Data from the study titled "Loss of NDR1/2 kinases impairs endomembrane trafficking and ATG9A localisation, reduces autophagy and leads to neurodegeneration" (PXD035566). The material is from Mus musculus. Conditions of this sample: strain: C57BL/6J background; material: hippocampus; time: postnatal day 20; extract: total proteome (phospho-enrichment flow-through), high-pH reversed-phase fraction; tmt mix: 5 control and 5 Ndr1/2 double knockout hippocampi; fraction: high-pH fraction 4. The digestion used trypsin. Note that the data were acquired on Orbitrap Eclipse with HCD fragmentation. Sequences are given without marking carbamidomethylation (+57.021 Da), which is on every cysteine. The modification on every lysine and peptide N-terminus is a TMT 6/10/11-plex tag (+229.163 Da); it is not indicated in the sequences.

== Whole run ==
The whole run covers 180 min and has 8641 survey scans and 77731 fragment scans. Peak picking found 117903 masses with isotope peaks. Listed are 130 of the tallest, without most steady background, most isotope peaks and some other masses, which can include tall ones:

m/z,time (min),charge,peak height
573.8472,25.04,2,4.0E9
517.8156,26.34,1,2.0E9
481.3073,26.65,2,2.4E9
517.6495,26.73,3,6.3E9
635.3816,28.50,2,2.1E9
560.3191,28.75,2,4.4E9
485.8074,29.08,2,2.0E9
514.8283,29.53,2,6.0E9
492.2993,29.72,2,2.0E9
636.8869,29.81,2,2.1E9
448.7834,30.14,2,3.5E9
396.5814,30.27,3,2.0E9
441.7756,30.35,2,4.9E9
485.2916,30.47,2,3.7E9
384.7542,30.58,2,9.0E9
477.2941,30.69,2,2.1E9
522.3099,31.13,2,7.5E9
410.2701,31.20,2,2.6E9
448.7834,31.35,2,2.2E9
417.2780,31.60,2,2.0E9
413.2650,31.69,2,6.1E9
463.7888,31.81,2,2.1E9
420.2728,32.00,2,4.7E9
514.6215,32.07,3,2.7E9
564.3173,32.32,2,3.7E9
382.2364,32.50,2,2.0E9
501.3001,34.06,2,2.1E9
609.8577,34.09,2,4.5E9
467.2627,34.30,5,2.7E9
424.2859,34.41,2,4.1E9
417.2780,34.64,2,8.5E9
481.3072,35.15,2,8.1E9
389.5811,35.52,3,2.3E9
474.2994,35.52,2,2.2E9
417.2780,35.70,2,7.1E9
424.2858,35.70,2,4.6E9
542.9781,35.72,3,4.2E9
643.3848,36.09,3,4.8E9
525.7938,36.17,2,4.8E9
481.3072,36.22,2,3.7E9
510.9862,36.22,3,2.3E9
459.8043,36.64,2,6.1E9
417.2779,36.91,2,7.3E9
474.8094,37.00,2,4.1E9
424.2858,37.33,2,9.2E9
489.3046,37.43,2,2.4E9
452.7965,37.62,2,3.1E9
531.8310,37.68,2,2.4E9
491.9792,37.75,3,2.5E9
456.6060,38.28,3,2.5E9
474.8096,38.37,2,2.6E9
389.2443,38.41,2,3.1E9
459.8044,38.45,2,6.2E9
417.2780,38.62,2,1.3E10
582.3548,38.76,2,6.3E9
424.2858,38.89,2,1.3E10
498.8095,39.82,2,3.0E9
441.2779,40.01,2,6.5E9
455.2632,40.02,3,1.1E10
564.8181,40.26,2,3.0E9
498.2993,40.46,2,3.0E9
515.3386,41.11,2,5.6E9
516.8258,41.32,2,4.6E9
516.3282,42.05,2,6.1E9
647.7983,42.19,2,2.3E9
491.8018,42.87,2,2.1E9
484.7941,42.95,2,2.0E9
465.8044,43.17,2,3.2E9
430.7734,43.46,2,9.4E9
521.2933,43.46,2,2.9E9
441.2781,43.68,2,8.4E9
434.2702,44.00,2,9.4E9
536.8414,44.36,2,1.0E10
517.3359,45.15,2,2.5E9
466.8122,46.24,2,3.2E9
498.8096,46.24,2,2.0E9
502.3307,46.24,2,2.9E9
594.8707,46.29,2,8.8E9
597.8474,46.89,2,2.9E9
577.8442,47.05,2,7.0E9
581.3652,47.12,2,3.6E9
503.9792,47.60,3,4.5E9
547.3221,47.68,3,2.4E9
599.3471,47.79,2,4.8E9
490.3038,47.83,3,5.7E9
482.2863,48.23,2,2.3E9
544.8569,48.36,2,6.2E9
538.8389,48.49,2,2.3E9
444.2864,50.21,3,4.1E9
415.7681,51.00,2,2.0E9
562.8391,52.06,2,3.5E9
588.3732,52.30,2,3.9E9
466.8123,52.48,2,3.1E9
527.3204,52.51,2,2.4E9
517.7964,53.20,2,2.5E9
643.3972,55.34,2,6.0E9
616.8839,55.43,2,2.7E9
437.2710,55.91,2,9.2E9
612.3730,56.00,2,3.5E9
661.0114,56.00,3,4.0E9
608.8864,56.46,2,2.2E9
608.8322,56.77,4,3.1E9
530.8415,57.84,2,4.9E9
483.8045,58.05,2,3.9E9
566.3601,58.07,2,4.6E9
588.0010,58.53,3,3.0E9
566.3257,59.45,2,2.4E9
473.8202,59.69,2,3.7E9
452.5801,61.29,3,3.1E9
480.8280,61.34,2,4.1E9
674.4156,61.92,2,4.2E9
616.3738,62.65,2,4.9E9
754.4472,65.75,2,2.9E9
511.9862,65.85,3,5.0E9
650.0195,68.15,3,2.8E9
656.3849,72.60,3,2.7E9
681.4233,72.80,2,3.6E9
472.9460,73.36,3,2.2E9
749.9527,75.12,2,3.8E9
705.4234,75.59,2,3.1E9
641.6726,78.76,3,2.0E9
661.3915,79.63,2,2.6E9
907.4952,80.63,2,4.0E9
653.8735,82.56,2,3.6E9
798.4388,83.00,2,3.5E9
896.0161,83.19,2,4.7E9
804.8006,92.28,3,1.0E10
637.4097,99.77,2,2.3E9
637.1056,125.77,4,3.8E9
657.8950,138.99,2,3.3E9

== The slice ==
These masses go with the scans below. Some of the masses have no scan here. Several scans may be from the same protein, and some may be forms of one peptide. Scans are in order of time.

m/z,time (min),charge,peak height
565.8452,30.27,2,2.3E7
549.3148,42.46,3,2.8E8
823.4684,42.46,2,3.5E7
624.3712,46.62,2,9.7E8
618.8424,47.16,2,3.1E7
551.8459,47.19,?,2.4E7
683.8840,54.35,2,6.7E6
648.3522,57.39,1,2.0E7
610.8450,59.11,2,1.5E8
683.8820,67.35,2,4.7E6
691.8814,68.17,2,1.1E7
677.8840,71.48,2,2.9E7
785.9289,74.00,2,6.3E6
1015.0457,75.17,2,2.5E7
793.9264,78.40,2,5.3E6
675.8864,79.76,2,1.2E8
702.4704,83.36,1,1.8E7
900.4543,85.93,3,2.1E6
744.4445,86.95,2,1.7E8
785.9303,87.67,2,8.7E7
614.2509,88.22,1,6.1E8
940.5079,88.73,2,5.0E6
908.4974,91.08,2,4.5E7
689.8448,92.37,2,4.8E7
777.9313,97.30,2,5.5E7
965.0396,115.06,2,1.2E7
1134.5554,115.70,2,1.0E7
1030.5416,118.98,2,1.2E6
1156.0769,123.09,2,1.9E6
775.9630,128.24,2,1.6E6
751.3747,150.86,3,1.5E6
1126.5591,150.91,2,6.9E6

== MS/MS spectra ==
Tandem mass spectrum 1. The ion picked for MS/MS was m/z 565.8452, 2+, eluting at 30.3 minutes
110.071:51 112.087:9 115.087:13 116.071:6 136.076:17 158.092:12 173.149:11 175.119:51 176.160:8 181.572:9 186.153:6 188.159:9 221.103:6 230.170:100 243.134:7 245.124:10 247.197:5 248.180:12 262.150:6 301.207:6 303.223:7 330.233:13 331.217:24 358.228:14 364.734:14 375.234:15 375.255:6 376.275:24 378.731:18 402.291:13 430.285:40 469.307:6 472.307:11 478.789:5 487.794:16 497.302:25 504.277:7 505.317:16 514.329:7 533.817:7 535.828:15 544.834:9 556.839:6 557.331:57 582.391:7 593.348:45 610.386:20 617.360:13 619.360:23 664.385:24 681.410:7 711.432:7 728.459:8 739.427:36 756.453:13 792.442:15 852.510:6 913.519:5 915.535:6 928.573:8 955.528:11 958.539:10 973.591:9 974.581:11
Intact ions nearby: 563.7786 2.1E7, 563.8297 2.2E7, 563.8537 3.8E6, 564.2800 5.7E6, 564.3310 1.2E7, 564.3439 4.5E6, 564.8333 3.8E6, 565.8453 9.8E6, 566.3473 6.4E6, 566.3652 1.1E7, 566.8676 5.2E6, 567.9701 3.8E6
Proposed peptide: QRIEISR [0.99]
Protein: Glutamate receptor 2 (Gria2, P23819)
Annotation: 112.087 = imm(R-NH3), 158.092 = y1-NH3, 175.119 = y1, 230.170 = cleaved tag, 245.124 = y2-NH3, 262.150 = y2, 330.233 = a1, 358.228 = b1, 375.234 = y3, 378.731 = b4(2+), 478.789 = b6(2+), 497.302 = b2-NH3, 504.277 = y4, 514.329 = b2, 556.839 = parent-H2O(2+), 557.331 = parent-NH3(2+), 610.386 = b3-NH3, 617.360 = y5, 728.459 = a4, 739.427 = b4-NH3, 756.453 = b4, 852.510 = b5-NH3

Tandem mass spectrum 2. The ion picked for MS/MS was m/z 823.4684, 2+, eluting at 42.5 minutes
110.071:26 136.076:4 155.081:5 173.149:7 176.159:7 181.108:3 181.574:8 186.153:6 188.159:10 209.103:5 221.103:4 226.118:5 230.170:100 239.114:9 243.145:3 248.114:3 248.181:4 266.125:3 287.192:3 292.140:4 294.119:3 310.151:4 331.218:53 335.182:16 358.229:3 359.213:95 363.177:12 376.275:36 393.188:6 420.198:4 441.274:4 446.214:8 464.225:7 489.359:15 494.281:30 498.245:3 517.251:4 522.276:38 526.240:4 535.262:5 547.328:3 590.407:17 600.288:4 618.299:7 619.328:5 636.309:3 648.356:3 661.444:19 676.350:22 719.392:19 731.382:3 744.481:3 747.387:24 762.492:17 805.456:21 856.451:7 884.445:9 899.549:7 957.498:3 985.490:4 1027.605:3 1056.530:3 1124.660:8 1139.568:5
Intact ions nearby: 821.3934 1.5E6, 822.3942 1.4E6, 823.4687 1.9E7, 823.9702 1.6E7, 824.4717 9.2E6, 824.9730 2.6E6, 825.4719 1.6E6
Proposed peptide: EYPGAHTATIK [0.99]
Protein: Glutamate receptor 2 (Gria2, P23819)
Annotation: 110.071 = imm(H), 136.076 = imm(Y), 155.081 = internal-PG, 181.108 = internal-AH-CO, 209.103 = internal-AH, 221.103 = internal-HT-H2O, 226.118 = internal-PGA, 230.170 = cleaved tag, 239.114 = internal-HT, 266.125 = internal-GAH, 292.140 = internal-AHT-H2O, 310.151 = internal-AHT, 331.218 = a1, 359.213 = b1, 363.177 = internal-PGAH, 376.275 = y1, 441.274 = y6-H2O(2+), 464.225 = internal-PGAHT, 489.359 = y2, 494.281 = a2, 522.276 = b2, 535.262 = internal-PGAHTA, 590.407 = y3, 619.328 = b3, 648.356 = a4, 661.444 = y4, 676.350 = b4, 719.392 = a5, 744.481 = y5-H2O, 747.387 = b5, 762.492 = y5, 856.451 = a6, 884.445 = b6, 899.549 = y6, 957.498 = a7, 985.490 = b7, 1027.605 = y8, 1056.530 = b8, 1124.660 = y9, 1139.568 = b9-H2O

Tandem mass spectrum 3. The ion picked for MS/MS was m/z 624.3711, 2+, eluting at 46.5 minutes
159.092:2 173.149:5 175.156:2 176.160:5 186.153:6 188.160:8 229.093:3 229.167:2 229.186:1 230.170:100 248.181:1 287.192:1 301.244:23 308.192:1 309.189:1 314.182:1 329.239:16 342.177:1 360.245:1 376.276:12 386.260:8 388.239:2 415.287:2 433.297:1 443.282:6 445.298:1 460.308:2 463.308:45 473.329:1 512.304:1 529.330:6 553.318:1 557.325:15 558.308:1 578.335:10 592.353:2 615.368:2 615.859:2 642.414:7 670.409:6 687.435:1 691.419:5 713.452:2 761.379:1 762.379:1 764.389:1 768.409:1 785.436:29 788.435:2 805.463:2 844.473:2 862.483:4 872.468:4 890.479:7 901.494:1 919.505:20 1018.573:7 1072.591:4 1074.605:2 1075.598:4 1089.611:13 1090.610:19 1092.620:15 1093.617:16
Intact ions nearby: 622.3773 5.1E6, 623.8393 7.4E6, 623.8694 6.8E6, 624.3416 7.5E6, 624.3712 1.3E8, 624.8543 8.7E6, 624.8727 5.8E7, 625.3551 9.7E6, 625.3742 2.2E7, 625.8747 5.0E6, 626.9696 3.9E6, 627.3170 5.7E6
Proposed peptide: VGGNLDSK [0.99]
Protein: Glutamate receptor 2 (Gria2, P23819) (or a close relative)
Annotation: 229.093 = internal-GGN, 230.170 = cleaved tag, 301.244 = a1, 329.239 = b1, 342.177 = internal-GGNL, 376.276 = y1, 386.260 = b2, 415.287 = a3, 443.282 = b3, 445.298 = y2-H2O, 463.308 = y2, 529.330 = a4, 557.325 = b4, 578.335 = y3, 615.368 = parent-H2O(2+), 615.859 = parent-NH3(2+), 642.414 = a5, 670.409 = b5, 691.419 = y4, 768.409 = b6-NH3, 785.436 = b6, 788.435 = y5-NH3, 805.463 = y5, 844.473 = y6-H2O, 862.483 = y6, 872.468 = b7, 901.494 = y7-H2O, 919.505 = y7

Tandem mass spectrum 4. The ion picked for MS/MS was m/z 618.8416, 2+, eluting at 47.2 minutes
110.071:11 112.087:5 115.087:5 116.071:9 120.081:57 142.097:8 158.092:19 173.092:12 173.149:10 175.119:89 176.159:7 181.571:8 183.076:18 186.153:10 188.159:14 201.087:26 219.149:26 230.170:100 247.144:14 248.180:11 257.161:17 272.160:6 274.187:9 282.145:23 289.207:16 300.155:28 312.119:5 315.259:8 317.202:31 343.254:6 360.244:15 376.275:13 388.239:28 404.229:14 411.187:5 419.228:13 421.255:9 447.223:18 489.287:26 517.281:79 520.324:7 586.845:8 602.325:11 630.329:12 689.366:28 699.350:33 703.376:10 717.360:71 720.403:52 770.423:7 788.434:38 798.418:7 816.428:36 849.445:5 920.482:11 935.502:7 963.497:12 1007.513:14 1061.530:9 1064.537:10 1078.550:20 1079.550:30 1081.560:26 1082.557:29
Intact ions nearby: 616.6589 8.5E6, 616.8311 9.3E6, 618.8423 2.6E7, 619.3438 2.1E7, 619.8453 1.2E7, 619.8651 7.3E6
Proposed peptide: SAEP[+15.9949]SVFVR [0.90]
Protein: Glutamate receptor 2 (Gria2, P23819) (or a close relative)
Annotation: 112.087 = imm(R-NH3), 120.081 = imm(F), 158.092 = y1-NH3, 173.092 = internal-AE-CO, 175.119 = y1, 183.076 = internal-AE-H2O, 201.087 = internal-AE, 219.149 = internal-VF-CO, 230.170 = cleaved tag, 247.144 = internal-VF, 257.161 = y2-NH3, 274.187 = y2, 282.145 = internal-P[+15.9949]SV-H2O, 289.207 = a1, 300.155 = internal-P[+15.9949]SV, 317.202 = b1, 360.244 = a2, 388.239 = b2, 404.229 = y3-NH3, 421.255 = y3, 447.223 = internal-P[+15.9949]SVF, 489.287 = a3, 517.281 = b3, 520.324 = y4, 630.329 = b4, 689.366 = a5, 699.350 = b5-H2O, 703.376 = y6-NH3, 717.360 = b5, 720.403 = y6, 788.434 = a6, 798.418 = b6-H2O, 816.428 = b6, 849.445 = y7, 920.482 = y8, 935.502 = a7, 963.497 = b7

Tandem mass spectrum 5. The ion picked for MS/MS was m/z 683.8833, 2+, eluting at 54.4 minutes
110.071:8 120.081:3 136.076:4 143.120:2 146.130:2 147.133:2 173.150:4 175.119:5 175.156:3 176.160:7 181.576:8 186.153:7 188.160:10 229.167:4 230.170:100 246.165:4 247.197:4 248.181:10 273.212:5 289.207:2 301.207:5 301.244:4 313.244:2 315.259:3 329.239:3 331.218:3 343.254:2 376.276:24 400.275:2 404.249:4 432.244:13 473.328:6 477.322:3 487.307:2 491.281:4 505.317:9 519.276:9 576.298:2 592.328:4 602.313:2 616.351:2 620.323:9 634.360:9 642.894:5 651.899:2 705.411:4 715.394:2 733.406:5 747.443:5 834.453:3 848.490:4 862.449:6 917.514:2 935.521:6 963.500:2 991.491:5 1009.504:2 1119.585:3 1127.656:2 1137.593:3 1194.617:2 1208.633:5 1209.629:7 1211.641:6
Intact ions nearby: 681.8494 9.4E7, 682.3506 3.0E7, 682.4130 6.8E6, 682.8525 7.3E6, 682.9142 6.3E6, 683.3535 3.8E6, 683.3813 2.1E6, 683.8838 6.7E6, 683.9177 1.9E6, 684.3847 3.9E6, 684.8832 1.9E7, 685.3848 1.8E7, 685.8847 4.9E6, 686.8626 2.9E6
Proposed peptide: W[+15.9949]STLEEK [0.90]
Protein: Glutamate receptor 2 (Gria2, P23819)
Annotation: 230.170 = cleaved tag, 376.276 = y1, 404.249 = a1, 432.244 = b1, 487.307 = y2-H2O, 491.281 = a2, 505.317 = y2, 519.276 = b2, 592.328 = a3, 602.313 = b3-H2O, 616.351 = y3-H2O, 620.323 = b3, 634.360 = y3, 705.411 = a4, 715.394 = b4-H2O, 733.406 = b4, 747.443 = y4, 834.453 = a5, 848.490 = y5, 862.449 = b5, 917.514 = y6-H2O, 935.521 = y6, 963.500 = a6, 991.491 = b6

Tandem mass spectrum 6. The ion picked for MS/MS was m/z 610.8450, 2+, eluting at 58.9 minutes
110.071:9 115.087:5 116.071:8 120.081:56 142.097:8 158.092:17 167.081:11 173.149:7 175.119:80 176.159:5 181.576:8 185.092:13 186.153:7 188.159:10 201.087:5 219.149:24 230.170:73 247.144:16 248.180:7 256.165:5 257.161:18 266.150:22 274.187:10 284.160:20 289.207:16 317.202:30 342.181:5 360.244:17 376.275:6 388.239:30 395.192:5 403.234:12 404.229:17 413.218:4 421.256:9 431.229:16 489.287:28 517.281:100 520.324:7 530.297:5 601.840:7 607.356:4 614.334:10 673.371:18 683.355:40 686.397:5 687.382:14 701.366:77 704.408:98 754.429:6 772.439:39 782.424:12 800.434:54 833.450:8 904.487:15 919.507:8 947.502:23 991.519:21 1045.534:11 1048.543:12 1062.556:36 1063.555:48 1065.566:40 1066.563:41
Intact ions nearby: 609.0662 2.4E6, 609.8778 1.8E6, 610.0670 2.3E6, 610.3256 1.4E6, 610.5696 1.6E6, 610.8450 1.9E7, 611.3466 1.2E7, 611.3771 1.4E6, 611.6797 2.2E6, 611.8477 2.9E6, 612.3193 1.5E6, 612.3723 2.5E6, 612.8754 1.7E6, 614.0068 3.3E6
Relative to scan 4, the neutral mass is about 15.99 Da lighter. The peaks in common include that scan's b1, b2, b3, y1, y2, y3 and y4. Shifted by that mass: scan 4's b4 to 614.334, b5 to 701.366, b6 to 800.434, b7 to 947.502, y6 to 704.408.
Proposed peptide: SAEPSVFVR [0.99]
Protein: Glutamate receptor 2 (Gria2, P23819) (or a close relative)
Annotation: 120.081 = imm(F), 158.092 = y1-NH3, 167.081 = internal-PS-H2O, 175.119 = y1, 185.092 = internal-PS, 201.087 = internal-AE, 219.149 = internal-VF-CO, 230.170 = cleaved tag, 247.144 = internal-VF, 257.161 = y2-NH3, 266.150 = internal-PSV-H2O, 274.187 = y2, 284.160 = internal-PSV, 289.207 = a1, 317.202 = b1, 360.244 = a2, 388.239 = b2, 404.229 = y3-NH3, 421.256 = y3, 431.229 = internal-PSVF, 489.287 = a3, 517.281 = b3, 520.324 = y4, 530.297 = internal-PSVFV, 601.840 = parent-H2O(2+), 607.356 = y5, 614.334 = b4, 673.371 = a5, 683.355 = b5-H2O, 686.397 = y6-H2O, 687.382 = y6-NH3, 701.366 = b5, 704.408 = y6, 772.439 = a6, 782.424 = b6-H2O, 800.434 = b6, 833.450 = y7, 904.487 = y8, 919.507 = a7, 947.502 = b7

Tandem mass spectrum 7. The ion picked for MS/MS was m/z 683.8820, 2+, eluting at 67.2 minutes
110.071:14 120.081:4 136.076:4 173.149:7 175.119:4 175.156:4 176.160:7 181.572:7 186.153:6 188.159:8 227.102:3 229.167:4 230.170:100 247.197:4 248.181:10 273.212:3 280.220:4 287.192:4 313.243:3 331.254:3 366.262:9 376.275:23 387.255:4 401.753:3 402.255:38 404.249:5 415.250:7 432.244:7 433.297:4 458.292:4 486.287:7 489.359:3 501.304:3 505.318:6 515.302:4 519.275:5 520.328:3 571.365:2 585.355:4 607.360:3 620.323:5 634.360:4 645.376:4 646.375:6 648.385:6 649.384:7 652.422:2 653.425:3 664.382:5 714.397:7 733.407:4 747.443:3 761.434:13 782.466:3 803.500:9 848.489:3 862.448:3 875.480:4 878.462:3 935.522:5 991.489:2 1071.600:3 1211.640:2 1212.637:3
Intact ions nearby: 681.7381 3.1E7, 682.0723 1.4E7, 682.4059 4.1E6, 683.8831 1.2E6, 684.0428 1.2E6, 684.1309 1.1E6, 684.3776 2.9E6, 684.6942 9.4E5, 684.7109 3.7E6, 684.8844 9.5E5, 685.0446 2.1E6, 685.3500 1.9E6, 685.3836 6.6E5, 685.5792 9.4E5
The same precursor as scan 5, but 13 min later. Shared peaks include that scan's b5, b6, y1, y2, y3, y4, y5 and y6.
Proposed peptide: W[+15.9949]STLEEK [0.90]
Protein: Glutamate receptor 2 (Gria2, P23819)
Annotation: 230.170 = cleaved tag, 376.275 = y1, 404.249 = a1, 432.244 = b1, 505.318 = y2, 519.275 = b2, 620.323 = b3, 634.360 = y3, 733.407 = b4, 747.443 = y4, 848.489 = y5, 862.448 = b5, 935.522 = y6, 991.489 = b6

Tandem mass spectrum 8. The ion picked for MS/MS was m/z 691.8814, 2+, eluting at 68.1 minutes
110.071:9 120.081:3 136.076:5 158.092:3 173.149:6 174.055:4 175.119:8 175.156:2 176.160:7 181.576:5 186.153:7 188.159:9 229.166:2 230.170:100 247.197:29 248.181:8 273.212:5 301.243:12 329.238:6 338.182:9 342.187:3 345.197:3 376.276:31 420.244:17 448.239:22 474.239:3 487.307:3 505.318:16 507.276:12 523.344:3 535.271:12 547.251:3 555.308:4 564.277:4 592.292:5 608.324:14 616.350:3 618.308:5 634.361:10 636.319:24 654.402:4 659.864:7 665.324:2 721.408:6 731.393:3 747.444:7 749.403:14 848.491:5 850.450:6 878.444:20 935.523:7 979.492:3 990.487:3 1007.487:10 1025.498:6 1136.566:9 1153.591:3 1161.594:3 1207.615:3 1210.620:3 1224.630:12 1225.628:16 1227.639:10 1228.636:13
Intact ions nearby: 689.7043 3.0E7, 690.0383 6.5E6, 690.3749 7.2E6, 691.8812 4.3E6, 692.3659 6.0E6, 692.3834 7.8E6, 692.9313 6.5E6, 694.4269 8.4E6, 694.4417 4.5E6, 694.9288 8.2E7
Against scan 5, the neutral mass is about 16.00 Da heavier. The peaks in common include that scan's y1, y2, y3, y4, y5 and y6. Moved by the same mass: that scan's b1 to 448.239, b2 to 535.271, b3 to 636.319, b4 to 749.403, b5 to 878.444.
Proposed peptide: W[+31.9898]STLEEK [0.90]
Protein: Glutamate receptor 2 (Gria2, P23819)
Annotation: 230.170 = cleaved tag, 376.276 = y1, 420.244 = a1, 448.239 = b1, 487.307 = y2-H2O, 505.318 = y2, 507.276 = a2, 535.271 = b2, 608.324 = a3, 616.350 = y3-H2O, 618.308 = b3-H2O, 634.361 = y3, 636.319 = b3, 721.408 = a4, 731.393 = b4-H2O, 747.444 = y4, 749.403 = b4, 848.491 = y5, 850.450 = a5, 878.444 = b5, 935.523 = y6, 979.492 = a6, 1007.487 = b6

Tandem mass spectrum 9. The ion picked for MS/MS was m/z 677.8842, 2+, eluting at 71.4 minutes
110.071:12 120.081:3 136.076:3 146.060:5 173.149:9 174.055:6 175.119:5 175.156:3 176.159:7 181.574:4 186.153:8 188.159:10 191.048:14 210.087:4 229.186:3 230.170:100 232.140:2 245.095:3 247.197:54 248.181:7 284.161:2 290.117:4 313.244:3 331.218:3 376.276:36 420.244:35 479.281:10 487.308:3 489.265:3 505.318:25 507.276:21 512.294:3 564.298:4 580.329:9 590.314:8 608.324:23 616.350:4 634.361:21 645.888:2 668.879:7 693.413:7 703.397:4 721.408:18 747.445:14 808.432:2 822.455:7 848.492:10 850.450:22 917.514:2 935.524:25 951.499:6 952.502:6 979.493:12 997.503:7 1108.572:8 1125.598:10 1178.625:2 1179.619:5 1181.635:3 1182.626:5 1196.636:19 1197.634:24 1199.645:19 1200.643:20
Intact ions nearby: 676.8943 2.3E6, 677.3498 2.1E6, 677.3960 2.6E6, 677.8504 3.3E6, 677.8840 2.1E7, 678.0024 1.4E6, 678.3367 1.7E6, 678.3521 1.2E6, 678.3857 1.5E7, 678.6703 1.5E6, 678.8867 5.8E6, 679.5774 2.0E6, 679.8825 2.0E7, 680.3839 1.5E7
Relative to scan 7, the neutral mass is about 12.00 Da lighter. Shared peaks include scan 7's y1, y2, y3, y4, y5 and y6. Moved by the same mass: that scan's b1 to 420.244, b2 to 507.276, b3 to 608.324, b4 to 721.408, b5 to 850.450.
Proposed peptide: W[+3.9949]STLEEK [0.90]
Protein: Glutamate receptor 2 (Gria2, P23819)
Annotation: 230.170 = cleaved tag, 376.276 = y1, 420.244 = b1, 479.281 = a2, 487.308 = y2-H2O, 489.265 = b2-H2O, 505.318 = y2, 507.276 = b2, 580.329 = a3, 590.314 = b3-H2O, 608.324 = b3, 616.350 = y3-H2O, 634.361 = y3, 668.879 = parent-H2O(2+), 693.413 = a4, 703.397 = b4-H2O, 721.408 = b4, 747.445 = y4, 822.455 = a5, 848.492 = y5, 850.450 = b5, 917.514 = y6-H2O, 935.524 = y6, 951.499 = a6, 952.502 = a6 iso1, 979.493 = b6

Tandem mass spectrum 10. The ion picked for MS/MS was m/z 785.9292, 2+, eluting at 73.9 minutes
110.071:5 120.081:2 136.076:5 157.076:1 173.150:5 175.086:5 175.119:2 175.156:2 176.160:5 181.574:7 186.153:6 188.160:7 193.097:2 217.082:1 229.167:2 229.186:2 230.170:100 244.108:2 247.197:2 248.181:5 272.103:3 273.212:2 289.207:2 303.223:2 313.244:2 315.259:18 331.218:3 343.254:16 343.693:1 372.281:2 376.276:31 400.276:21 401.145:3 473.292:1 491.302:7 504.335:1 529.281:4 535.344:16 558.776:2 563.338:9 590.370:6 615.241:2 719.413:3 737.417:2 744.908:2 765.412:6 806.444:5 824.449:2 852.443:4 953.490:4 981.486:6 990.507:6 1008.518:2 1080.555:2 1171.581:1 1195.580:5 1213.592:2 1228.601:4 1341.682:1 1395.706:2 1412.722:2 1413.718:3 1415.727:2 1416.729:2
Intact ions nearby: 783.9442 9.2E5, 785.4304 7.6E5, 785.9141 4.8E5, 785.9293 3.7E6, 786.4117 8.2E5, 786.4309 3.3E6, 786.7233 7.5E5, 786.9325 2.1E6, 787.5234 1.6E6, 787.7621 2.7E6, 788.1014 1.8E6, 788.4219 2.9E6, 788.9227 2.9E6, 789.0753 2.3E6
Proposed peptide: IGYW[+15.9949]SEVDK [0.90]
Protein: Glutamate receptor 2 (Gria2, P23819)
Annotation: 136.076 = imm(Y), 217.082 = internal-SE, 230.170 = cleaved tag, 315.259 = a1, 343.254 = b1, 372.281 = a2, 376.276 = y1, 400.276 = b2, 473.292 = y2-H2O, 491.302 = y2, 535.344 = a3, 563.338 = b3, 590.370 = y3, 719.413 = y4, 737.417 = a4, 765.412 = b4, 806.444 = y5, 824.449 = a5, 852.443 = b5, 953.490 = a6, 981.486 = b6, 990.507 = y6-H2O, 1008.518 = y6, 1080.555 = b7, 1171.581 = y7, 1195.580 = b8, 1228.601 = y8

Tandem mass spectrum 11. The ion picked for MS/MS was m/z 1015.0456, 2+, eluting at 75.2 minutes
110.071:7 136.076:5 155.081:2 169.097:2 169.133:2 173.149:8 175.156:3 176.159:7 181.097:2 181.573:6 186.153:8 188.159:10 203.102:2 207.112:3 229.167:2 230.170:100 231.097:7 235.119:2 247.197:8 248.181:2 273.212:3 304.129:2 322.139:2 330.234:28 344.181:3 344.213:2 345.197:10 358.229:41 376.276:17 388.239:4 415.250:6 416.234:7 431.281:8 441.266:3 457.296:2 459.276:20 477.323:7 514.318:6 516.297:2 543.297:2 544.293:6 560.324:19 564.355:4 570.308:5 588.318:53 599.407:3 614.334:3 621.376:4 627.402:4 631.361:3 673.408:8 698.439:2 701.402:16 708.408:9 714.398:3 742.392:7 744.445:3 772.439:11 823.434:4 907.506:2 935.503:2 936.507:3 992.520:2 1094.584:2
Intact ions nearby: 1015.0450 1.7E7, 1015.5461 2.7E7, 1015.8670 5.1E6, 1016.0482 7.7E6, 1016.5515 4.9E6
Proposed peptide: QTEIAYGTLDSGSTK [0.99]
Protein: Glutamate receptor 2 (Gria2, P23819) (or a close relative)
Annotation: 136.076 = imm(Y), 203.102 = internal-TE-CO, 230.170 = cleaved tag, 231.097 = internal-TE, 304.129 = internal-YGT-H2O, 322.139 = internal-YGT, 330.234 = a1, 344.181 = internal-TEI, 358.229 = b1, 376.276 = y1, 431.281 = a2, 441.266 = b2-H2O, 459.276 = b2, 477.323 = y2, 560.324 = a3, 564.355 = y3, 570.308 = b3-H2O, 588.318 = b3, 621.376 = y4, 673.408 = a4, 701.402 = b4, 708.408 = y5, 744.445 = a5, 772.439 = b5, 823.434 = y6, 907.506 = a6, 935.503 = b6, 936.507 = b6 iso1, 992.520 = b7, 1094.584 = y9

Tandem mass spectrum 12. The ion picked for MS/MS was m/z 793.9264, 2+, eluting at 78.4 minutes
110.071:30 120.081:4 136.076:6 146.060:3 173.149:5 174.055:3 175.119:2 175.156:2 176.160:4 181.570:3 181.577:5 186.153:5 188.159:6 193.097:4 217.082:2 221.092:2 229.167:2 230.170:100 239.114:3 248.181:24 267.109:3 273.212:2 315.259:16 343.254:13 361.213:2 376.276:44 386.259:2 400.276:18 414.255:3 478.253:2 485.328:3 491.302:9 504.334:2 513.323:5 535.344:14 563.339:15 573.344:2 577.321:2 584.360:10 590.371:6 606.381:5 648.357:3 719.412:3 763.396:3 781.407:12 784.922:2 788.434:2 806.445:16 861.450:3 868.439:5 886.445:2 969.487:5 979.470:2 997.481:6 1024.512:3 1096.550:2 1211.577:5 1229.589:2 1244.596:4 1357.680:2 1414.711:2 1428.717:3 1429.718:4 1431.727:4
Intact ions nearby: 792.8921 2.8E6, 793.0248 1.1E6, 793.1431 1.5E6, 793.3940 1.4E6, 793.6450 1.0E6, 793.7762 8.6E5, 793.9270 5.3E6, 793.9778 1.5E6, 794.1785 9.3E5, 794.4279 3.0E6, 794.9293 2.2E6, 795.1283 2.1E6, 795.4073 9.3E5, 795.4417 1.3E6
Against scan 10, the neutral mass is about 15.99 Da heavier. Recurring here: scan 10's b1, b2, b3, y1, y2, y3, y4 and y5. Moved by the same mass: that scan's b4 to 781.407, b5 to 868.439, b6 to 997.481, b7 to 1096.550, b8 to 1211.577.
Proposed peptide: IGYW[+31.9898]SEVDK [0.90]
Protein: Glutamate receptor 2 (Gria2, P23819)
Annotation: 136.076 = imm(Y), 193.097 = internal-GY-CO, 217.082 = internal-SE, 221.092 = internal-GY, 230.170 = cleaved tag, 315.259 = a1, 343.254 = b1, 376.276 = y1, 400.276 = b2, 491.302 = y2, 535.344 = a3, 563.339 = b3, 573.344 = y3-NH3, 590.371 = y3, 719.412 = y4, 763.396 = b4-H2O, 781.407 = b4, 784.922 = parent-H2O(2+), 788.434 = y5-H2O, 806.445 = y5, 868.439 = b5, 969.487 = a6, 979.470 = b6-H2O, 997.481 = b6, 1024.512 = y6, 1096.550 = b7, 1211.577 = b8, 1244.596 = y8

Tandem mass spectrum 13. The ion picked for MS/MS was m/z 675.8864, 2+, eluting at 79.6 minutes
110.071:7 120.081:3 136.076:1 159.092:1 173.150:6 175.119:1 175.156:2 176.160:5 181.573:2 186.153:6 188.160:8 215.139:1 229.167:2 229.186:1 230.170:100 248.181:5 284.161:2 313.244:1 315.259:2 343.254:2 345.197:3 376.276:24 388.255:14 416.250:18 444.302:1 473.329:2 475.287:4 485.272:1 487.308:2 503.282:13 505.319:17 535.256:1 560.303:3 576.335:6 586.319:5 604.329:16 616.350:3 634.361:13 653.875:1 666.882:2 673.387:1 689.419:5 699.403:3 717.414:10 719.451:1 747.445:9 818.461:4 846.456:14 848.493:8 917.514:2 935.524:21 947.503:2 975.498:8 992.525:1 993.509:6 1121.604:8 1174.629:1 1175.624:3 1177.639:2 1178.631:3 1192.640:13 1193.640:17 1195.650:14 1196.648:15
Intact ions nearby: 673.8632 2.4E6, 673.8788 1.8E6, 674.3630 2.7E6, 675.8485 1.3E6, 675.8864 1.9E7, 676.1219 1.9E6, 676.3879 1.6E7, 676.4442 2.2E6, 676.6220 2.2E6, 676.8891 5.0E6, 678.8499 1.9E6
Compared with scan 9, this peptide measures about 4.00 Da lighter. Recurring here: scan 9's y1, y2, y3, y4, y5 and y6. Shifted by that mass: scan 9's b1 to 416.250, b2 to 503.282, b3 to 604.329, b4 to 717.414, b5 to 846.456.
Proposed peptide: WSTLEEK [0.99]
Protein: Glutamate receptor 2 (Gria2, P23819)
Annotation: 159.092 = imm(W), 215.139 = internal-TL, 230.170 = cleaved tag, 376.276 = y1, 388.255 = a1, 416.250 = b1, 475.287 = a2, 485.272 = b2-H2O, 487.308 = y2-H2O, 503.282 = b2, 505.319 = y2, 576.335 = a3, 586.319 = b3-H2O, 604.329 = b3, 616.350 = y3-H2O, 634.361 = y3, 666.882 = parent-H2O(2+), 689.419 = a4, 699.403 = b4-H2O, 717.414 = b4, 747.445 = y4, 818.461 = a5, 846.456 = b5, 848.493 = y5, 917.514 = y6-H2O, 935.524 = y6, 947.503 = a6, 975.498 = b6

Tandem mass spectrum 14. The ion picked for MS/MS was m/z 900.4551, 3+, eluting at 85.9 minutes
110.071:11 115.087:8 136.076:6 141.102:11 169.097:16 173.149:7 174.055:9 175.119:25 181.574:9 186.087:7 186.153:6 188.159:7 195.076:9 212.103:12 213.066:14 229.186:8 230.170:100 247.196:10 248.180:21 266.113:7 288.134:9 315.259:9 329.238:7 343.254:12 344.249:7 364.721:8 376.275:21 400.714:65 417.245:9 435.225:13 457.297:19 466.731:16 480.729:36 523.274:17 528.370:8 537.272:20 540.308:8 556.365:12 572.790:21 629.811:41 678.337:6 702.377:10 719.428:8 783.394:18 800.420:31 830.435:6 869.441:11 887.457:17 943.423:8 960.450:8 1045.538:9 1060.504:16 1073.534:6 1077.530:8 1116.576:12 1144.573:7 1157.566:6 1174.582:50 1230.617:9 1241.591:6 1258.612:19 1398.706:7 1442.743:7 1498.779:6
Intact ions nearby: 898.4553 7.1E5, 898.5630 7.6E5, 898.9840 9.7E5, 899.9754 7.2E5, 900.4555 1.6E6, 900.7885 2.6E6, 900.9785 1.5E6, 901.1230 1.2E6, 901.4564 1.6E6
Proposed peptide: RGNAGDCLANPAVPW[+3.9949]GQGVEIER [0.90]
Protein: Glutamate receptor 2 (Gria2, P23819)
Annotation: 141.102 = internal-PA-CO, 169.097 = internal-PA, 175.119 = y1, 186.087 = internal-NA, 212.103 = internal-NP, 230.170 = cleaved tag, 288.134 = internal-PW[+3.9949], 400.714 = b6(2+), 417.245 = y3, 435.225 = y8-H2O(2+), 480.729 = b7(2+), 537.272 = b8(2+), 540.308 = b3-NH3, 572.790 = b9(2+), 629.811 = b10(2+), 678.337 = b11(2+), 702.377 = y6, 783.394 = b6-NH3, 800.420 = b6, 830.435 = y7, 869.441 = y8-H2O, 887.457 = y8, 943.423 = b7-NH3, 960.450 = b7, 1045.538 = a8, 1060.504 = y9-NH3, 1073.534 = b8, 1077.530 = y9, 1116.576 = a9, 1144.573 = b9, 1174.582 = y10, 1230.617 = a10, 1241.591 = b10-NH3, 1258.612 = b10

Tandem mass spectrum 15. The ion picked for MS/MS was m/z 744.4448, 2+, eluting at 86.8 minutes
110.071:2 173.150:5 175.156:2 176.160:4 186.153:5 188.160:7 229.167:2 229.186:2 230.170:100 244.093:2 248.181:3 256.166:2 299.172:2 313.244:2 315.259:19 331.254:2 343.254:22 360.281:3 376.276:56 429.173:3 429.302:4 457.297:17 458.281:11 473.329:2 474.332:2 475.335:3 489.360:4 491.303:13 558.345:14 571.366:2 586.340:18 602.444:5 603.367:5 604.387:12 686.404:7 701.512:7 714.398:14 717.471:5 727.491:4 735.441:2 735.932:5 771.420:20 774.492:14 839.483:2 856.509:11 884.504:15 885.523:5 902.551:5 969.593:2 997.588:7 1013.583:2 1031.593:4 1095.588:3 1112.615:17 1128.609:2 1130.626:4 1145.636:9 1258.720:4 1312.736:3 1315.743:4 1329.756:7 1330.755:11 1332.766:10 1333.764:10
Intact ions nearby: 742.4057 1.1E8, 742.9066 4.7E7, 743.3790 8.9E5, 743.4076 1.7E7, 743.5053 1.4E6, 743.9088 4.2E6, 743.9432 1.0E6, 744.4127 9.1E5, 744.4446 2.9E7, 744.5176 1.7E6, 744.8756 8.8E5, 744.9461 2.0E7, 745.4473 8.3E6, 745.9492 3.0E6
Proposed peptide: LNEQGLLDK [0.99]
Protein: Glutamate receptor 2 (Gria2, P23819)
Annotation: 230.170 = cleaved tag, 244.093 = internal-NE, 299.172 = internal-QGL, 315.259 = a1, 343.254 = b1, 376.276 = y1, 429.173 = internal-NEQG, 429.302 = a2, 457.297 = b2, 491.303 = y2, 558.345 = a3, 586.340 = b3, 604.387 = y3, 686.404 = a4, 714.398 = b4, 717.471 = y4, 735.441 = parent-H2O(2+), 735.932 = parent-NH3(2+), 771.420 = b5, 774.492 = y5, 856.509 = a6, 884.504 = b6, 885.523 = y6-NH3, 902.551 = y6, 969.593 = a7, 997.588 = b7, 1013.583 = y7-H2O, 1031.593 = y7, 1095.588 = b8-NH3, 1112.615 = b8, 1128.609 = y8-NH3, 1145.636 = y8

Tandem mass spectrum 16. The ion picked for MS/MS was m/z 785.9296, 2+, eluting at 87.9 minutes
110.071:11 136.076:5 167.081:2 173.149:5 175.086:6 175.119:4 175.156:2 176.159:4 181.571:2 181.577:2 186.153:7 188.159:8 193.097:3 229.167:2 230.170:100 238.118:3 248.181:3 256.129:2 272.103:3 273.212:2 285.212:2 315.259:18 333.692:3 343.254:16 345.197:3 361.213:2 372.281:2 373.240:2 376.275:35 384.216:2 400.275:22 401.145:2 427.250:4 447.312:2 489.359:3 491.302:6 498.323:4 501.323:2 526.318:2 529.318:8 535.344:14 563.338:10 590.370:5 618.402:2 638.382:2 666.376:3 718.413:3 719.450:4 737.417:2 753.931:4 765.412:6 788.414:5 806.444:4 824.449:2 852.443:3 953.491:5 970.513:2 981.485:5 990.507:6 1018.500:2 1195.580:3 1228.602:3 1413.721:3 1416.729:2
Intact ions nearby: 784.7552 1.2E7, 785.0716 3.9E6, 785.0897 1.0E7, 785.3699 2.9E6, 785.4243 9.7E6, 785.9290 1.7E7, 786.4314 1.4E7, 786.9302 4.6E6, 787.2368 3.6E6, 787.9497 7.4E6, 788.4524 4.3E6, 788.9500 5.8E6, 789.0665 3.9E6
Same precursor as scan 10, but 14 min later. The peaks in common include scan 10's b5, b6, b8, y1, y2, y3, y5 and y8.
Proposed peptide: IGYW[+15.9949]SEVDK [0.90]
Protein: Glutamate receptor 2 (Gria2, P23819)
Annotation: 136.076 = imm(Y), 230.170 = cleaved tag, 315.259 = a1, 343.254 = b1, 372.281 = a2, 376.275 = y1, 400.275 = b2, 491.302 = y2, 535.344 = a3, 563.338 = b3, 590.370 = y3, 737.417 = a4, 765.412 = b4, 806.444 = y5, 824.449 = a5, 852.443 = b5, 953.491 = a6, 981.485 = b6, 990.507 = y6-H2O, 1195.580 = b8, 1228.602 = y8

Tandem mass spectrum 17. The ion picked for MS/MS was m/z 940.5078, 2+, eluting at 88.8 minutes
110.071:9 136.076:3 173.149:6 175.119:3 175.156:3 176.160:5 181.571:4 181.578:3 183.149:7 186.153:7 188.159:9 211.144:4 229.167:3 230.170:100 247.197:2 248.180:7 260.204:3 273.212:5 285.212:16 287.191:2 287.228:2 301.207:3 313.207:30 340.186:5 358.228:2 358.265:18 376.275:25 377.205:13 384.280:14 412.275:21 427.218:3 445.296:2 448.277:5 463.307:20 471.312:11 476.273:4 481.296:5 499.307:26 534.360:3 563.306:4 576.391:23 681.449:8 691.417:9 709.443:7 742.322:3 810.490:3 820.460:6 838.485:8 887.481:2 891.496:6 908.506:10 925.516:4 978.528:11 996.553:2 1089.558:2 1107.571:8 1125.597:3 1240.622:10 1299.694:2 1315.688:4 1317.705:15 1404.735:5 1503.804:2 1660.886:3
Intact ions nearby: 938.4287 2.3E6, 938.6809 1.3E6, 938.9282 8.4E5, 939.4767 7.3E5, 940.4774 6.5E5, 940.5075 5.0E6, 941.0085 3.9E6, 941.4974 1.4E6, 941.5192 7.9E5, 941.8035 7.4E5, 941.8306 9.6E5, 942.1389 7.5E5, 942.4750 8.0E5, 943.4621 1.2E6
Proposed peptide: M[+15.9949]VSPIESAEDLSK [0.99]
Protein: Glutamate receptor 2 (Gria2, P23819)
Annotation: 230.170 = cleaved tag, 340.186 = internal-PIE, 358.265 = y1-H2O, 376.275 = y1, 377.205 = b1, 412.275 = b2-CH4SO, 427.218 = internal-SPIE, 445.296 = y2-H2O, 448.277 = a2, 463.307 = y2, 476.273 = b2, 499.307 = b3-CH4SO, 563.306 = b3, 576.391 = y3, 691.417 = y4, 709.443 = b5-CH4SO, 820.460 = y5, 838.485 = b6-CH4SO, 891.496 = y6, 908.506 = parent-CH4SO(2+), 925.516 = b7-CH4SO, 978.528 = y7, 996.553 = b8-CH4SO, 1089.558 = y8-H2O, 1107.571 = y8, 1125.597 = b9-CH4SO, 1240.622 = b10-CH4SO, 1299.694 = y10-H2O, 1317.705 = y10, 1404.735 = y11, 1503.804 = y12

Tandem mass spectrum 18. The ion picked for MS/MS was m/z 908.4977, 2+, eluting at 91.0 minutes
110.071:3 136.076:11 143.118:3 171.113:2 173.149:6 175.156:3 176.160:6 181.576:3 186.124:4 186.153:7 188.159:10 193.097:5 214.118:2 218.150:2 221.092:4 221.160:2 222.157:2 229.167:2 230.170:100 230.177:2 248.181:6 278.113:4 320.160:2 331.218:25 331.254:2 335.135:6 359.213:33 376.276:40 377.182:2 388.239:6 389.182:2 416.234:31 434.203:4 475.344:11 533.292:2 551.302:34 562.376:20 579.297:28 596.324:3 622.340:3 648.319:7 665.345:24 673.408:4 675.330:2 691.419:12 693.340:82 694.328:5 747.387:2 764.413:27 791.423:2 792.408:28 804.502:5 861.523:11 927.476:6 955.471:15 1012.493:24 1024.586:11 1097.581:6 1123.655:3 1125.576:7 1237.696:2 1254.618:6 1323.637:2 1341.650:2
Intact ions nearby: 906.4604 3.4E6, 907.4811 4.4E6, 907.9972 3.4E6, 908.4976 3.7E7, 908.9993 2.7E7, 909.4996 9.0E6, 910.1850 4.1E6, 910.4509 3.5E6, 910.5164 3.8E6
Proposed peptide: EGYNVYGIESVK [0.99]
Protein: Glutamate receptor 2 (Gria2, P23819)
Annotation: 136.076 = imm(Y), 143.118 = internal-GI-CO, 171.113 = internal-GI, 186.124 = internal-NV-CO, 193.097 = internal-GY-CO, 214.118 = internal-NV, 221.092 = internal-GY, 230.170 = cleaved tag, 278.113 = internal-YN, 320.160 = internal-VYG, 331.218 = a1, 335.135 = internal-GYN, 359.213 = b1, 376.276 = y1, 377.182 = internal-YNV, 388.239 = a2, 416.234 = b2, 434.203 = internal-GYNV, 475.344 = y2, 551.302 = a3, 562.376 = y3, 579.297 = b3, 665.345 = a4, 673.408 = y4-H2O, 675.330 = b4-H2O, 691.419 = y4, 693.340 = b4, 764.413 = a5, 792.408 = b5, 804.502 = y5, 861.523 = y6, 927.476 = a6, 955.471 = b6, 1012.493 = b7, 1024.586 = y7, 1097.581 = a8, 1123.655 = y8, 1125.576 = b8, 1237.696 = y9, 1254.618 = b9, 1323.637 = b10-H2O, 1341.650 = b10

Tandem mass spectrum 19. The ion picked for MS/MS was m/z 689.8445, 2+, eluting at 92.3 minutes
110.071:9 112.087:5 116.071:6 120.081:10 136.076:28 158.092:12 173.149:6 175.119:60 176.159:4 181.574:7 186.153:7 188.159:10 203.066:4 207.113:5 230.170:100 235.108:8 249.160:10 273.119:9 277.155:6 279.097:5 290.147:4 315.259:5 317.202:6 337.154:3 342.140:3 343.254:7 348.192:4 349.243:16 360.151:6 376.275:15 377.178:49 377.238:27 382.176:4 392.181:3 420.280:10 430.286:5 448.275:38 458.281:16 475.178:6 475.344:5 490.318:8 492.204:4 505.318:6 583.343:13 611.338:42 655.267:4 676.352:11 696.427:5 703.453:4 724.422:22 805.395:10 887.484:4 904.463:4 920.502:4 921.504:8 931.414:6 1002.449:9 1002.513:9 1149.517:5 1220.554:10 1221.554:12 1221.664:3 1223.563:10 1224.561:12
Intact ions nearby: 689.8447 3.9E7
Proposed peptide: FAYLYDSDR [0.99]
Protein: Glutamate receptor 2 (Gria2, P23819)
Annotation: 112.087 = imm(R-NH3), 120.081 = imm(F), 136.076 = imm(Y), 158.092 = y1-NH3, 175.119 = y1, 203.066 = internal-DS, 207.113 = internal-AY-CO, 230.170 = cleaved tag, 235.108 = internal-AY, 249.160 = internal-YL-CO, 273.119 = y2-NH3, 277.155 = internal-YL, 279.097 = internal-YD, 290.147 = y2, 348.192 = internal-AYL, 349.243 = a1, 360.151 = y3-NH3, 377.178 = y3, 377.238 = b1, 392.181 = internal-LYD, 420.280 = a2, 448.275 = b2, 475.178 = y4-NH3, 492.204 = y4, 583.343 = a3, 611.338 = b3, 655.267 = y5, 696.427 = a4, 724.422 = b4, 887.484 = b5, 931.414 = y7, 1002.449 = y8, 1002.513 = b6
Probably mixed in: SLMDEVVK/2 at m/z 689.90, with 376.275 = y1, 430.286 = b2, 475.344 = y2, 676.352 = b4, 703.453 = y4, 805.395 = b5, 904.463 = b6

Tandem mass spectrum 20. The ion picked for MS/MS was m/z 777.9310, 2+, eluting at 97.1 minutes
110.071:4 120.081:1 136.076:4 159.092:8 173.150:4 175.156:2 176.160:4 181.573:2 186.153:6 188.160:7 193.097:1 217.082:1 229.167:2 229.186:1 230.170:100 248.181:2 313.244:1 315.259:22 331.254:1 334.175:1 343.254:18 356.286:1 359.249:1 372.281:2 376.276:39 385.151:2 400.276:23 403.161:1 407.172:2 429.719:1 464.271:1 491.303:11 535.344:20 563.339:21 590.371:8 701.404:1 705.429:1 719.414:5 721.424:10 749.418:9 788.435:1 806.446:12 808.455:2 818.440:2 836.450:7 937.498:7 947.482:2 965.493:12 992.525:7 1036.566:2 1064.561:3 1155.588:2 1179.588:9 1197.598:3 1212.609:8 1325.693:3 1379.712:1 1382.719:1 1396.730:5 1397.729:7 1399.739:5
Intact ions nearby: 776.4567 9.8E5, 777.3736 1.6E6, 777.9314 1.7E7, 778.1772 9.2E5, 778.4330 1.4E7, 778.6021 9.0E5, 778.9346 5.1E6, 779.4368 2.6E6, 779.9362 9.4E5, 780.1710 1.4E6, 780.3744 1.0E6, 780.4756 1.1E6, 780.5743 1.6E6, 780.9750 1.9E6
Relative to scan 10, this peptide measures about 16.00 Da lighter. Shared peaks include scan 10's b1, b2, b3, y1, y2, y3, y4 and y5. Moved by the same mass: scan 10's b4 to 749.418, b5 to 836.450, b6 to 965.493, b7 to 1064.561, b8 to 1179.588.
Proposed peptide: IGYWSEVDK [0.99]
Protein: Glutamate receptor 2 (Gria2, P23819)
Annotation: 136.076 = imm(Y), 159.092 = imm(W), 217.082 = internal-SE, 230.170 = cleaved tag, 315.259 = a1, 343.254 = b1, 359.249 = y1-NH3, 372.281 = a2, 376.276 = y1, 385.151 = internal-WSE-H2O, 400.276 = b2, 403.161 = internal-WSE, 407.172 = internal-GYW, 491.303 = y2, 535.344 = a3, 563.339 = b3, 590.371 = y3, 701.404 = y4-H2O, 719.414 = y4, 721.424 = a4, 749.418 = b4, 788.435 = y5-H2O, 806.446 = y5, 808.455 = a5, 818.440 = b5-H2O, 836.450 = b5, 937.498 = a6, 947.482 = b6-H2O, 965.493 = b6, 992.525 = y6, 1036.566 = a7, 1064.561 = b7, 1155.588 = y7, 1179.588 = b8, 1212.609 = y8

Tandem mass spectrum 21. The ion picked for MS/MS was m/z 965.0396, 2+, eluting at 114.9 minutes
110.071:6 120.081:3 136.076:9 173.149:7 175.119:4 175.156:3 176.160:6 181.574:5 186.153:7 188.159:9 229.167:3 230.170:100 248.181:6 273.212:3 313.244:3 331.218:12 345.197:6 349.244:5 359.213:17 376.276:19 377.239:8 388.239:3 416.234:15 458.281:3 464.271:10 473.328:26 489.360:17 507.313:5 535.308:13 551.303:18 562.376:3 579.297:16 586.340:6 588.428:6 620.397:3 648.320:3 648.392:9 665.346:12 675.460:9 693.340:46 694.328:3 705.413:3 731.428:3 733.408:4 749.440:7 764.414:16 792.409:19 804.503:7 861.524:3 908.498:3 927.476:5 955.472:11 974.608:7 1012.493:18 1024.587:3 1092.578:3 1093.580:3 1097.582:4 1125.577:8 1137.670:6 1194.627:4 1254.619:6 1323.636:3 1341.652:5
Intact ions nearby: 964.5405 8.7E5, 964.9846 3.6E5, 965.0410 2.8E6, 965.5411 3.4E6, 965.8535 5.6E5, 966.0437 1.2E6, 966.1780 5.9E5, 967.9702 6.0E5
Against scan 18, this peptide measures about 113.08 Da heavier. Recurring here: that scan's b3, b4, b5, b6, b7, b8, b9 and b10. Moved by the same mass: that scan's y1 to 489.360 (y2 here), y2 to 588.428 (y3 here), y3 to 675.460 (y4 here), y4 to 804.503 (y5 here), y6 to 974.608 (y7 here).
Proposed peptide: EGYNVYGIESVKI [0.99]
Protein: Glutamate receptor 2 (Gria2, P23819)
Annotation: 136.076 = imm(Y), 230.170 = cleaved tag, 331.218 = a1, 359.213 = b1, 388.239 = a2, 416.234 = b2, 489.360 = y2, 551.303 = a3, 579.297 = b3, 588.428 = y3, 665.346 = a4, 675.460 = y4, 693.340 = b4, 764.414 = a5, 792.409 = b5, 804.503 = y5, 927.476 = a6, 955.472 = b6, 974.608 = y7, 1012.493 = b7, 1097.582 = a8, 1125.577 = b8, 1137.670 = y8, 1254.619 = b9, 1323.636 = b10-H2O, 1341.652 = b10

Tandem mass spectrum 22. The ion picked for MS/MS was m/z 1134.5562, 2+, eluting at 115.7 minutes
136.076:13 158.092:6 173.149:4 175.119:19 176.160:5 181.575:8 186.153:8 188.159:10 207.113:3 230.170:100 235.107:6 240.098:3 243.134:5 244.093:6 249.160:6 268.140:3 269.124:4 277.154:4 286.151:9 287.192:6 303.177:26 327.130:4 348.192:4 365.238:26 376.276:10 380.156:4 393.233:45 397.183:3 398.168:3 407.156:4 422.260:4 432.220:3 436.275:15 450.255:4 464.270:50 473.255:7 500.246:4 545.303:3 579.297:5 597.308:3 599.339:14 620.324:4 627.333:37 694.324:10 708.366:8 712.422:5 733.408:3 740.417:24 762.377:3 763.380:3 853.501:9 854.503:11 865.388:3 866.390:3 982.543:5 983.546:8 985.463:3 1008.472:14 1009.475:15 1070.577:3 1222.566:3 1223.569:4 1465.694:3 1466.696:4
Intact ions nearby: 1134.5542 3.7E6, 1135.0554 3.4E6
Proposed peptide: YAYLLESTM[+15.9949]NEYIEQR [0.99]
Protein: Glutamate receptor 2 (Gria2, P23819) (or a close relative)
Annotation: 136.076 = imm(Y), 158.092 = y1-NH3, 175.119 = y1, 207.113 = internal-AY-CO, 230.170 = cleaved tag, 235.107 = internal-AY, 243.134 = internal-LE, 244.093 = internal-NE, 249.160 = internal-YL-CO, 277.154 = internal-YL, 286.151 = y2-NH3, 303.177 = y2, 348.192 = internal-AYL, 365.238 = a1, 393.233 = b1, 407.156 = internal-NEY, 432.220 = y3, 436.275 = a2, 464.270 = b2, 545.303 = y4, 599.339 = a3, 627.333 = b3, 708.366 = y5, 712.422 = a4, 740.417 = b4, 853.501 = b5, 982.543 = b6, 1222.566 = y10-CH4SO, 1223.569 = y10-CH4SO iso1

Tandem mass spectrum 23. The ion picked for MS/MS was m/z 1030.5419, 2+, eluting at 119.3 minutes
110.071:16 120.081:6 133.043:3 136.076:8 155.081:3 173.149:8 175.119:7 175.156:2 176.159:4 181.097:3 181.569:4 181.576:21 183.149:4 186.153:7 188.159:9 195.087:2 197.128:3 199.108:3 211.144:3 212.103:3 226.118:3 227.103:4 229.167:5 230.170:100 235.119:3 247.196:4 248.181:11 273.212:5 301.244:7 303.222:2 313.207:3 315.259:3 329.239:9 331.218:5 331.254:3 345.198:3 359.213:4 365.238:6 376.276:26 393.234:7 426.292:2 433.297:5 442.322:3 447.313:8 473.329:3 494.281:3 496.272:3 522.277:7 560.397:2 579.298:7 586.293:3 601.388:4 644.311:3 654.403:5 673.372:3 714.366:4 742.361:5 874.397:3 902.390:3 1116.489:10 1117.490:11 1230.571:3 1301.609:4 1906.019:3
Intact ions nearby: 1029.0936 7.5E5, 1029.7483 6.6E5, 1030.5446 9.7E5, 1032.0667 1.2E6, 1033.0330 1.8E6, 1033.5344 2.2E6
Proposed peptide: YEGYCVDLAAEIAK [0.99]
Protein: Glutamate receptor 2 (Gria2, P23819)
Annotation: 133.043 = imm(C(cam)), 136.076 = imm(Y), 230.170 = cleaved tag, 365.238 = a1, 376.276 = y1, 393.234 = b1, 447.313 = y2, 494.281 = a2, 522.277 = b2, 560.397 = y3, 579.298 = b3, 714.366 = a4, 742.361 = b4, 874.397 = a5, 902.390 = b5, 1116.489 = b7, 1117.490 = b7 iso1

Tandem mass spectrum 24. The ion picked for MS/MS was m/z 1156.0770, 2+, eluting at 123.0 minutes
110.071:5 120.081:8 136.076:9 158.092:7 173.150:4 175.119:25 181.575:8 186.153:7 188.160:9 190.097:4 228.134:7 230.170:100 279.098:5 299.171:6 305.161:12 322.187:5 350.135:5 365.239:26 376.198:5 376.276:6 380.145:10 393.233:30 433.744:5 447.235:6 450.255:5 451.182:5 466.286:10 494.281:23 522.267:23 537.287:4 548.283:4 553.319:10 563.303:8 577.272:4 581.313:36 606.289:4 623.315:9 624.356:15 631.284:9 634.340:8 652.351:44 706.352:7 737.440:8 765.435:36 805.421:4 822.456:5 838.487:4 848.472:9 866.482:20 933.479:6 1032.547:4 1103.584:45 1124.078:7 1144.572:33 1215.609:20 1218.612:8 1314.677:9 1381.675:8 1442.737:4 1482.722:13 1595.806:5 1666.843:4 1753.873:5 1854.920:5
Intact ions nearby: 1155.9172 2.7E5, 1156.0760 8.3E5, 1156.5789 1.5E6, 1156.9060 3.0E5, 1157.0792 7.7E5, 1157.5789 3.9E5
Proposed peptide: YTSALTYDAVQVM[+15.9949]TEAFR [0.99]
Protein: Glutamate receptor 2 (Gria2, P23819)
Annotation: 120.081 = imm(F), 136.076 = imm(Y), 158.092 = y1-NH3, 175.119 = y1, 228.134 = internal-VQ, 230.170 = cleaved tag, 279.098 = internal-YD, 299.171 = internal-AVQ, 305.161 = y2-NH3, 322.187 = y2, 350.135 = internal-YDA, 365.239 = a1, 376.198 = y3-NH3, 380.145 = internal-TYD, 393.233 = b1, 451.182 = internal-TYDA, 466.286 = a2, 494.281 = b2, 522.267 = y4, 553.319 = a3, 563.303 = b3-H2O, 581.313 = b3, 606.289 = y5-NH3, 623.315 = y5, 624.356 = a4, 634.340 = b4-H2O, 652.351 = b4, 706.352 = y6-CH4SO, 737.440 = a5, 765.435 = b5, 805.421 = y7-CH4SO, 838.487 = a6, 848.472 = b6-H2O, 866.482 = b6, 933.479 = y8-CH4SO, 1032.547 = y9-CH4SO, 1103.584 = y10-CH4SO, 1124.078 = parent-CH4SO(2+), 1144.572 = b8, 1215.609 = b9, 1218.612 = y11-CH4SO, 1314.677 = b10, 1381.675 = y12-CH4SO, 1442.737 = b11, 1482.722 = y13-CH4SO, 1595.806 = y14-CH4SO, 1666.843 = y15-CH4SO, 1753.873 = y16-CH4SO, 1854.920 = y17-CH4SO

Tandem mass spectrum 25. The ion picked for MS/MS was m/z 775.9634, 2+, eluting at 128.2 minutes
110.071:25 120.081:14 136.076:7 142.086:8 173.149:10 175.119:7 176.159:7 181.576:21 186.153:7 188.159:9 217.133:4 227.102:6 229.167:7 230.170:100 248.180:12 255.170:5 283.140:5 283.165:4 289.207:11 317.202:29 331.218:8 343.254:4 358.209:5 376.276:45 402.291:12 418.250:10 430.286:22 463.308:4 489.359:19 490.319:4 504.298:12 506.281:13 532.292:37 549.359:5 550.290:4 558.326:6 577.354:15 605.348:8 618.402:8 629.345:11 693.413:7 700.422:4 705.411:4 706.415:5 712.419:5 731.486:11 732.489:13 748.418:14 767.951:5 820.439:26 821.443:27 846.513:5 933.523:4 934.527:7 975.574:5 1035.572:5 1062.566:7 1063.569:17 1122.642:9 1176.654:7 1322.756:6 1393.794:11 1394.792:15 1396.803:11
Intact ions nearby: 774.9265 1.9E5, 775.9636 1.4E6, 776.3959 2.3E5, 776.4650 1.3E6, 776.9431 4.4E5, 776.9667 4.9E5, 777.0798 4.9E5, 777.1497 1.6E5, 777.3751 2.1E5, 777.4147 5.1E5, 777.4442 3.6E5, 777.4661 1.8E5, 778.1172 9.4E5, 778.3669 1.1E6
Proposed peptide: SLFQDLELK [0.99]
Protein: Glutamate receptor 2 (Gria2, P23819)
Annotation: 120.081 = imm(F), 230.170 = cleaved tag, 289.207 = a1, 317.202 = b1, 376.276 = y1, 402.291 = a2, 430.286 = b2, 489.359 = y2, 549.359 = a3, 577.354 = b3, 618.402 = y3, 705.411 = b4, 731.486 = y4, 820.439 = b5, 821.443 = b5 iso1, 846.513 = y5, 933.523 = b6, 1062.566 = b7

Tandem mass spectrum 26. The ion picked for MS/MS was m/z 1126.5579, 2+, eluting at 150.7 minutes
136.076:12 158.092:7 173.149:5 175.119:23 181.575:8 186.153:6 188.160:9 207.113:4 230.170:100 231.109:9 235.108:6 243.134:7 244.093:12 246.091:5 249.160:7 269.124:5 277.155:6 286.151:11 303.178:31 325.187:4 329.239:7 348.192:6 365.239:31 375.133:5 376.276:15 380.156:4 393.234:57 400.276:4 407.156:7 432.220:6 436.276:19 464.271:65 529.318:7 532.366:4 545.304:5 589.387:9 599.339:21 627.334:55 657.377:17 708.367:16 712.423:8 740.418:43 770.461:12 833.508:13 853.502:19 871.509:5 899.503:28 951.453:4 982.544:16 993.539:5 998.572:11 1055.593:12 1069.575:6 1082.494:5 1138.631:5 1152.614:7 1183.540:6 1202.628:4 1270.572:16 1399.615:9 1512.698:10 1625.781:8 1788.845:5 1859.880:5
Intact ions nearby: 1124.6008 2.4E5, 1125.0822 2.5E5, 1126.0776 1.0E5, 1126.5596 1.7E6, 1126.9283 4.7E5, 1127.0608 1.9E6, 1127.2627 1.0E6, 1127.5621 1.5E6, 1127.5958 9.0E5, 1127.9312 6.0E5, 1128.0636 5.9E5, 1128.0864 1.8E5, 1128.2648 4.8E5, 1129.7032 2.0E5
Relative to scan 22, the neutral mass is about 16.00 Da lighter. Shared peaks include that scan's b4, b5, b6, y1, y2, y3, y4 and y5.
Proposed peptide: YAYLLESTMNEYIEQR [0.99]
Protein: Glutamate receptor 2 (Gria2, P23819) (or a close relative)
Annotation: 136.076 = imm(Y), 158.092 = y1-NH3, 175.119 = y1, 207.113 = internal-AY-CO, 230.170 = cleaved tag, 235.108 = internal-AY, 243.134 = internal-LE, 244.093 = internal-NE, 246.091 = internal-MN, 249.160 = internal-YL-CO, 277.155 = internal-YL, 286.151 = y2-NH3, 303.178 = y2, 348.192 = internal-AYL, 365.239 = a1, 375.133 = internal-MNE, 393.234 = b1, 407.156 = internal-NEY, 432.220 = y3, 436.276 = a2, 464.271 = b2, 545.304 = y4, 599.339 = a3, 627.334 = b3, 708.367 = y5, 712.423 = a4, 740.418 = b4, 853.502 = b5, 951.453 = y7, 982.544 = b6, 1069.575 = b7, 1082.494 = y8, 1152.614 = b8-H2O, 1183.540 = y9, 1270.572 = y10, 1399.615 = y11, 1512.698 = y12, 1625.781 = y13, 1788.845 = y14, 1859.880 = y15
Probably mixed in: VAEQLEVGM[+15.9949]VGVNEGLISSVECPFGGVK/3 at m/z 1126.93, with 376.276 = y1, 400.276 = b2, 529.318 = b3, 532.366 = y3, 589.387 = y4, 657.377 = b4, 770.461 = b5, 833.508 = y6, 899.503 = b6, 993.539 = y7, 998.572 = b7, 1055.593 = b8, 1202.628 = b9

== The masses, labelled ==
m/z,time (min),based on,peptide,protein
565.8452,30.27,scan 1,QRIEISR,Gria2
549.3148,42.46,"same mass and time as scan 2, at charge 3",EYPGAHTATIK,Gria2
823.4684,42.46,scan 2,EYPGAHTATIK,Gria2
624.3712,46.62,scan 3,VGGNLDSK,Gria2 (or a close relative)
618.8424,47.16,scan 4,SAEP[+15.9949]SVFVR,Gria2 (or a close relative)
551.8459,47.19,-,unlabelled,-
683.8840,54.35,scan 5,W[+15.9949]STLEEK,Gria2
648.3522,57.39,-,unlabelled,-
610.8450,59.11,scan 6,SAEPSVFVR,Gria2 (or a close relative)
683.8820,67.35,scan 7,W[+15.9949]STLEEK,Gria2
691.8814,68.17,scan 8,W[+31.9898]STLEEK,Gria2
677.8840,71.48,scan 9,W[+3.9949]STLEEK,Gria2
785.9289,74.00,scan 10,IGYW[+15.9949]SEVDK,Gria2
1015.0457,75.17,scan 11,QTEIAYGTLDSGSTK,Gria2 (or a close relative)
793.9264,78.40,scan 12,IGYW[+31.9898]SEVDK,Gria2
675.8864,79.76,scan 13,WSTLEEK,Gria2
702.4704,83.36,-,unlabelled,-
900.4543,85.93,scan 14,RGNAGDCLANPAVPW[+3.9949]GQGVEIER,Gria2
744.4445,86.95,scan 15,LNEQGLLDK,Gria2
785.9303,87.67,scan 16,IGYW[+15.9949]SEVDK,Gria2
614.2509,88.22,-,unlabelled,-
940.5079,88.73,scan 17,M[+15.9949]VSPIESAEDLSK,Gria2
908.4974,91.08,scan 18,EGYNVYGIESVK,Gria2
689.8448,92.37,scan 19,FAYLYDSDR,Gria2
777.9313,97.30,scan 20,IGYWSEVDK,Gria2
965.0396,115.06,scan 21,EGYNVYGIESVKI,Gria2
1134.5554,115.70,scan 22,YAYLLESTM[+15.9949]NEYIEQR,Gria2 (or a close relative)
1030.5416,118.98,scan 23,YEGYCVDLAAEIAK,Gria2
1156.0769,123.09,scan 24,YTSALTYDAVQVM[+15.9949]TEAFR,Gria2
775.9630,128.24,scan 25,SLFQDLELK,Gria2
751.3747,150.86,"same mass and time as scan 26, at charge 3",YAYLLESTMNEYIEQR,Gria2 (or a close relative)
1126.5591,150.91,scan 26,YAYLLESTMNEYIEQR,Gria2 (or a close relative)

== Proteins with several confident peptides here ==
- Scans 1, 2, 3, 4, 5, 6, 7, 8, 9, 10, 11, 12, 13, 14, 15, 16, 17, 18, 19, 20, 21, 22, 23, 24, 25 and 26: 17 peptides of Glutamate receptor 2 (Gria2, P23819). These scans cover residues 148-156, 194-202, 277-312, 317-346, 386-394, 442-455, 650-677, 697-705, 721-736, 744-751, 774-782 and 871-883 of its 883 residues. 4 of the peptides could also come from a close relative.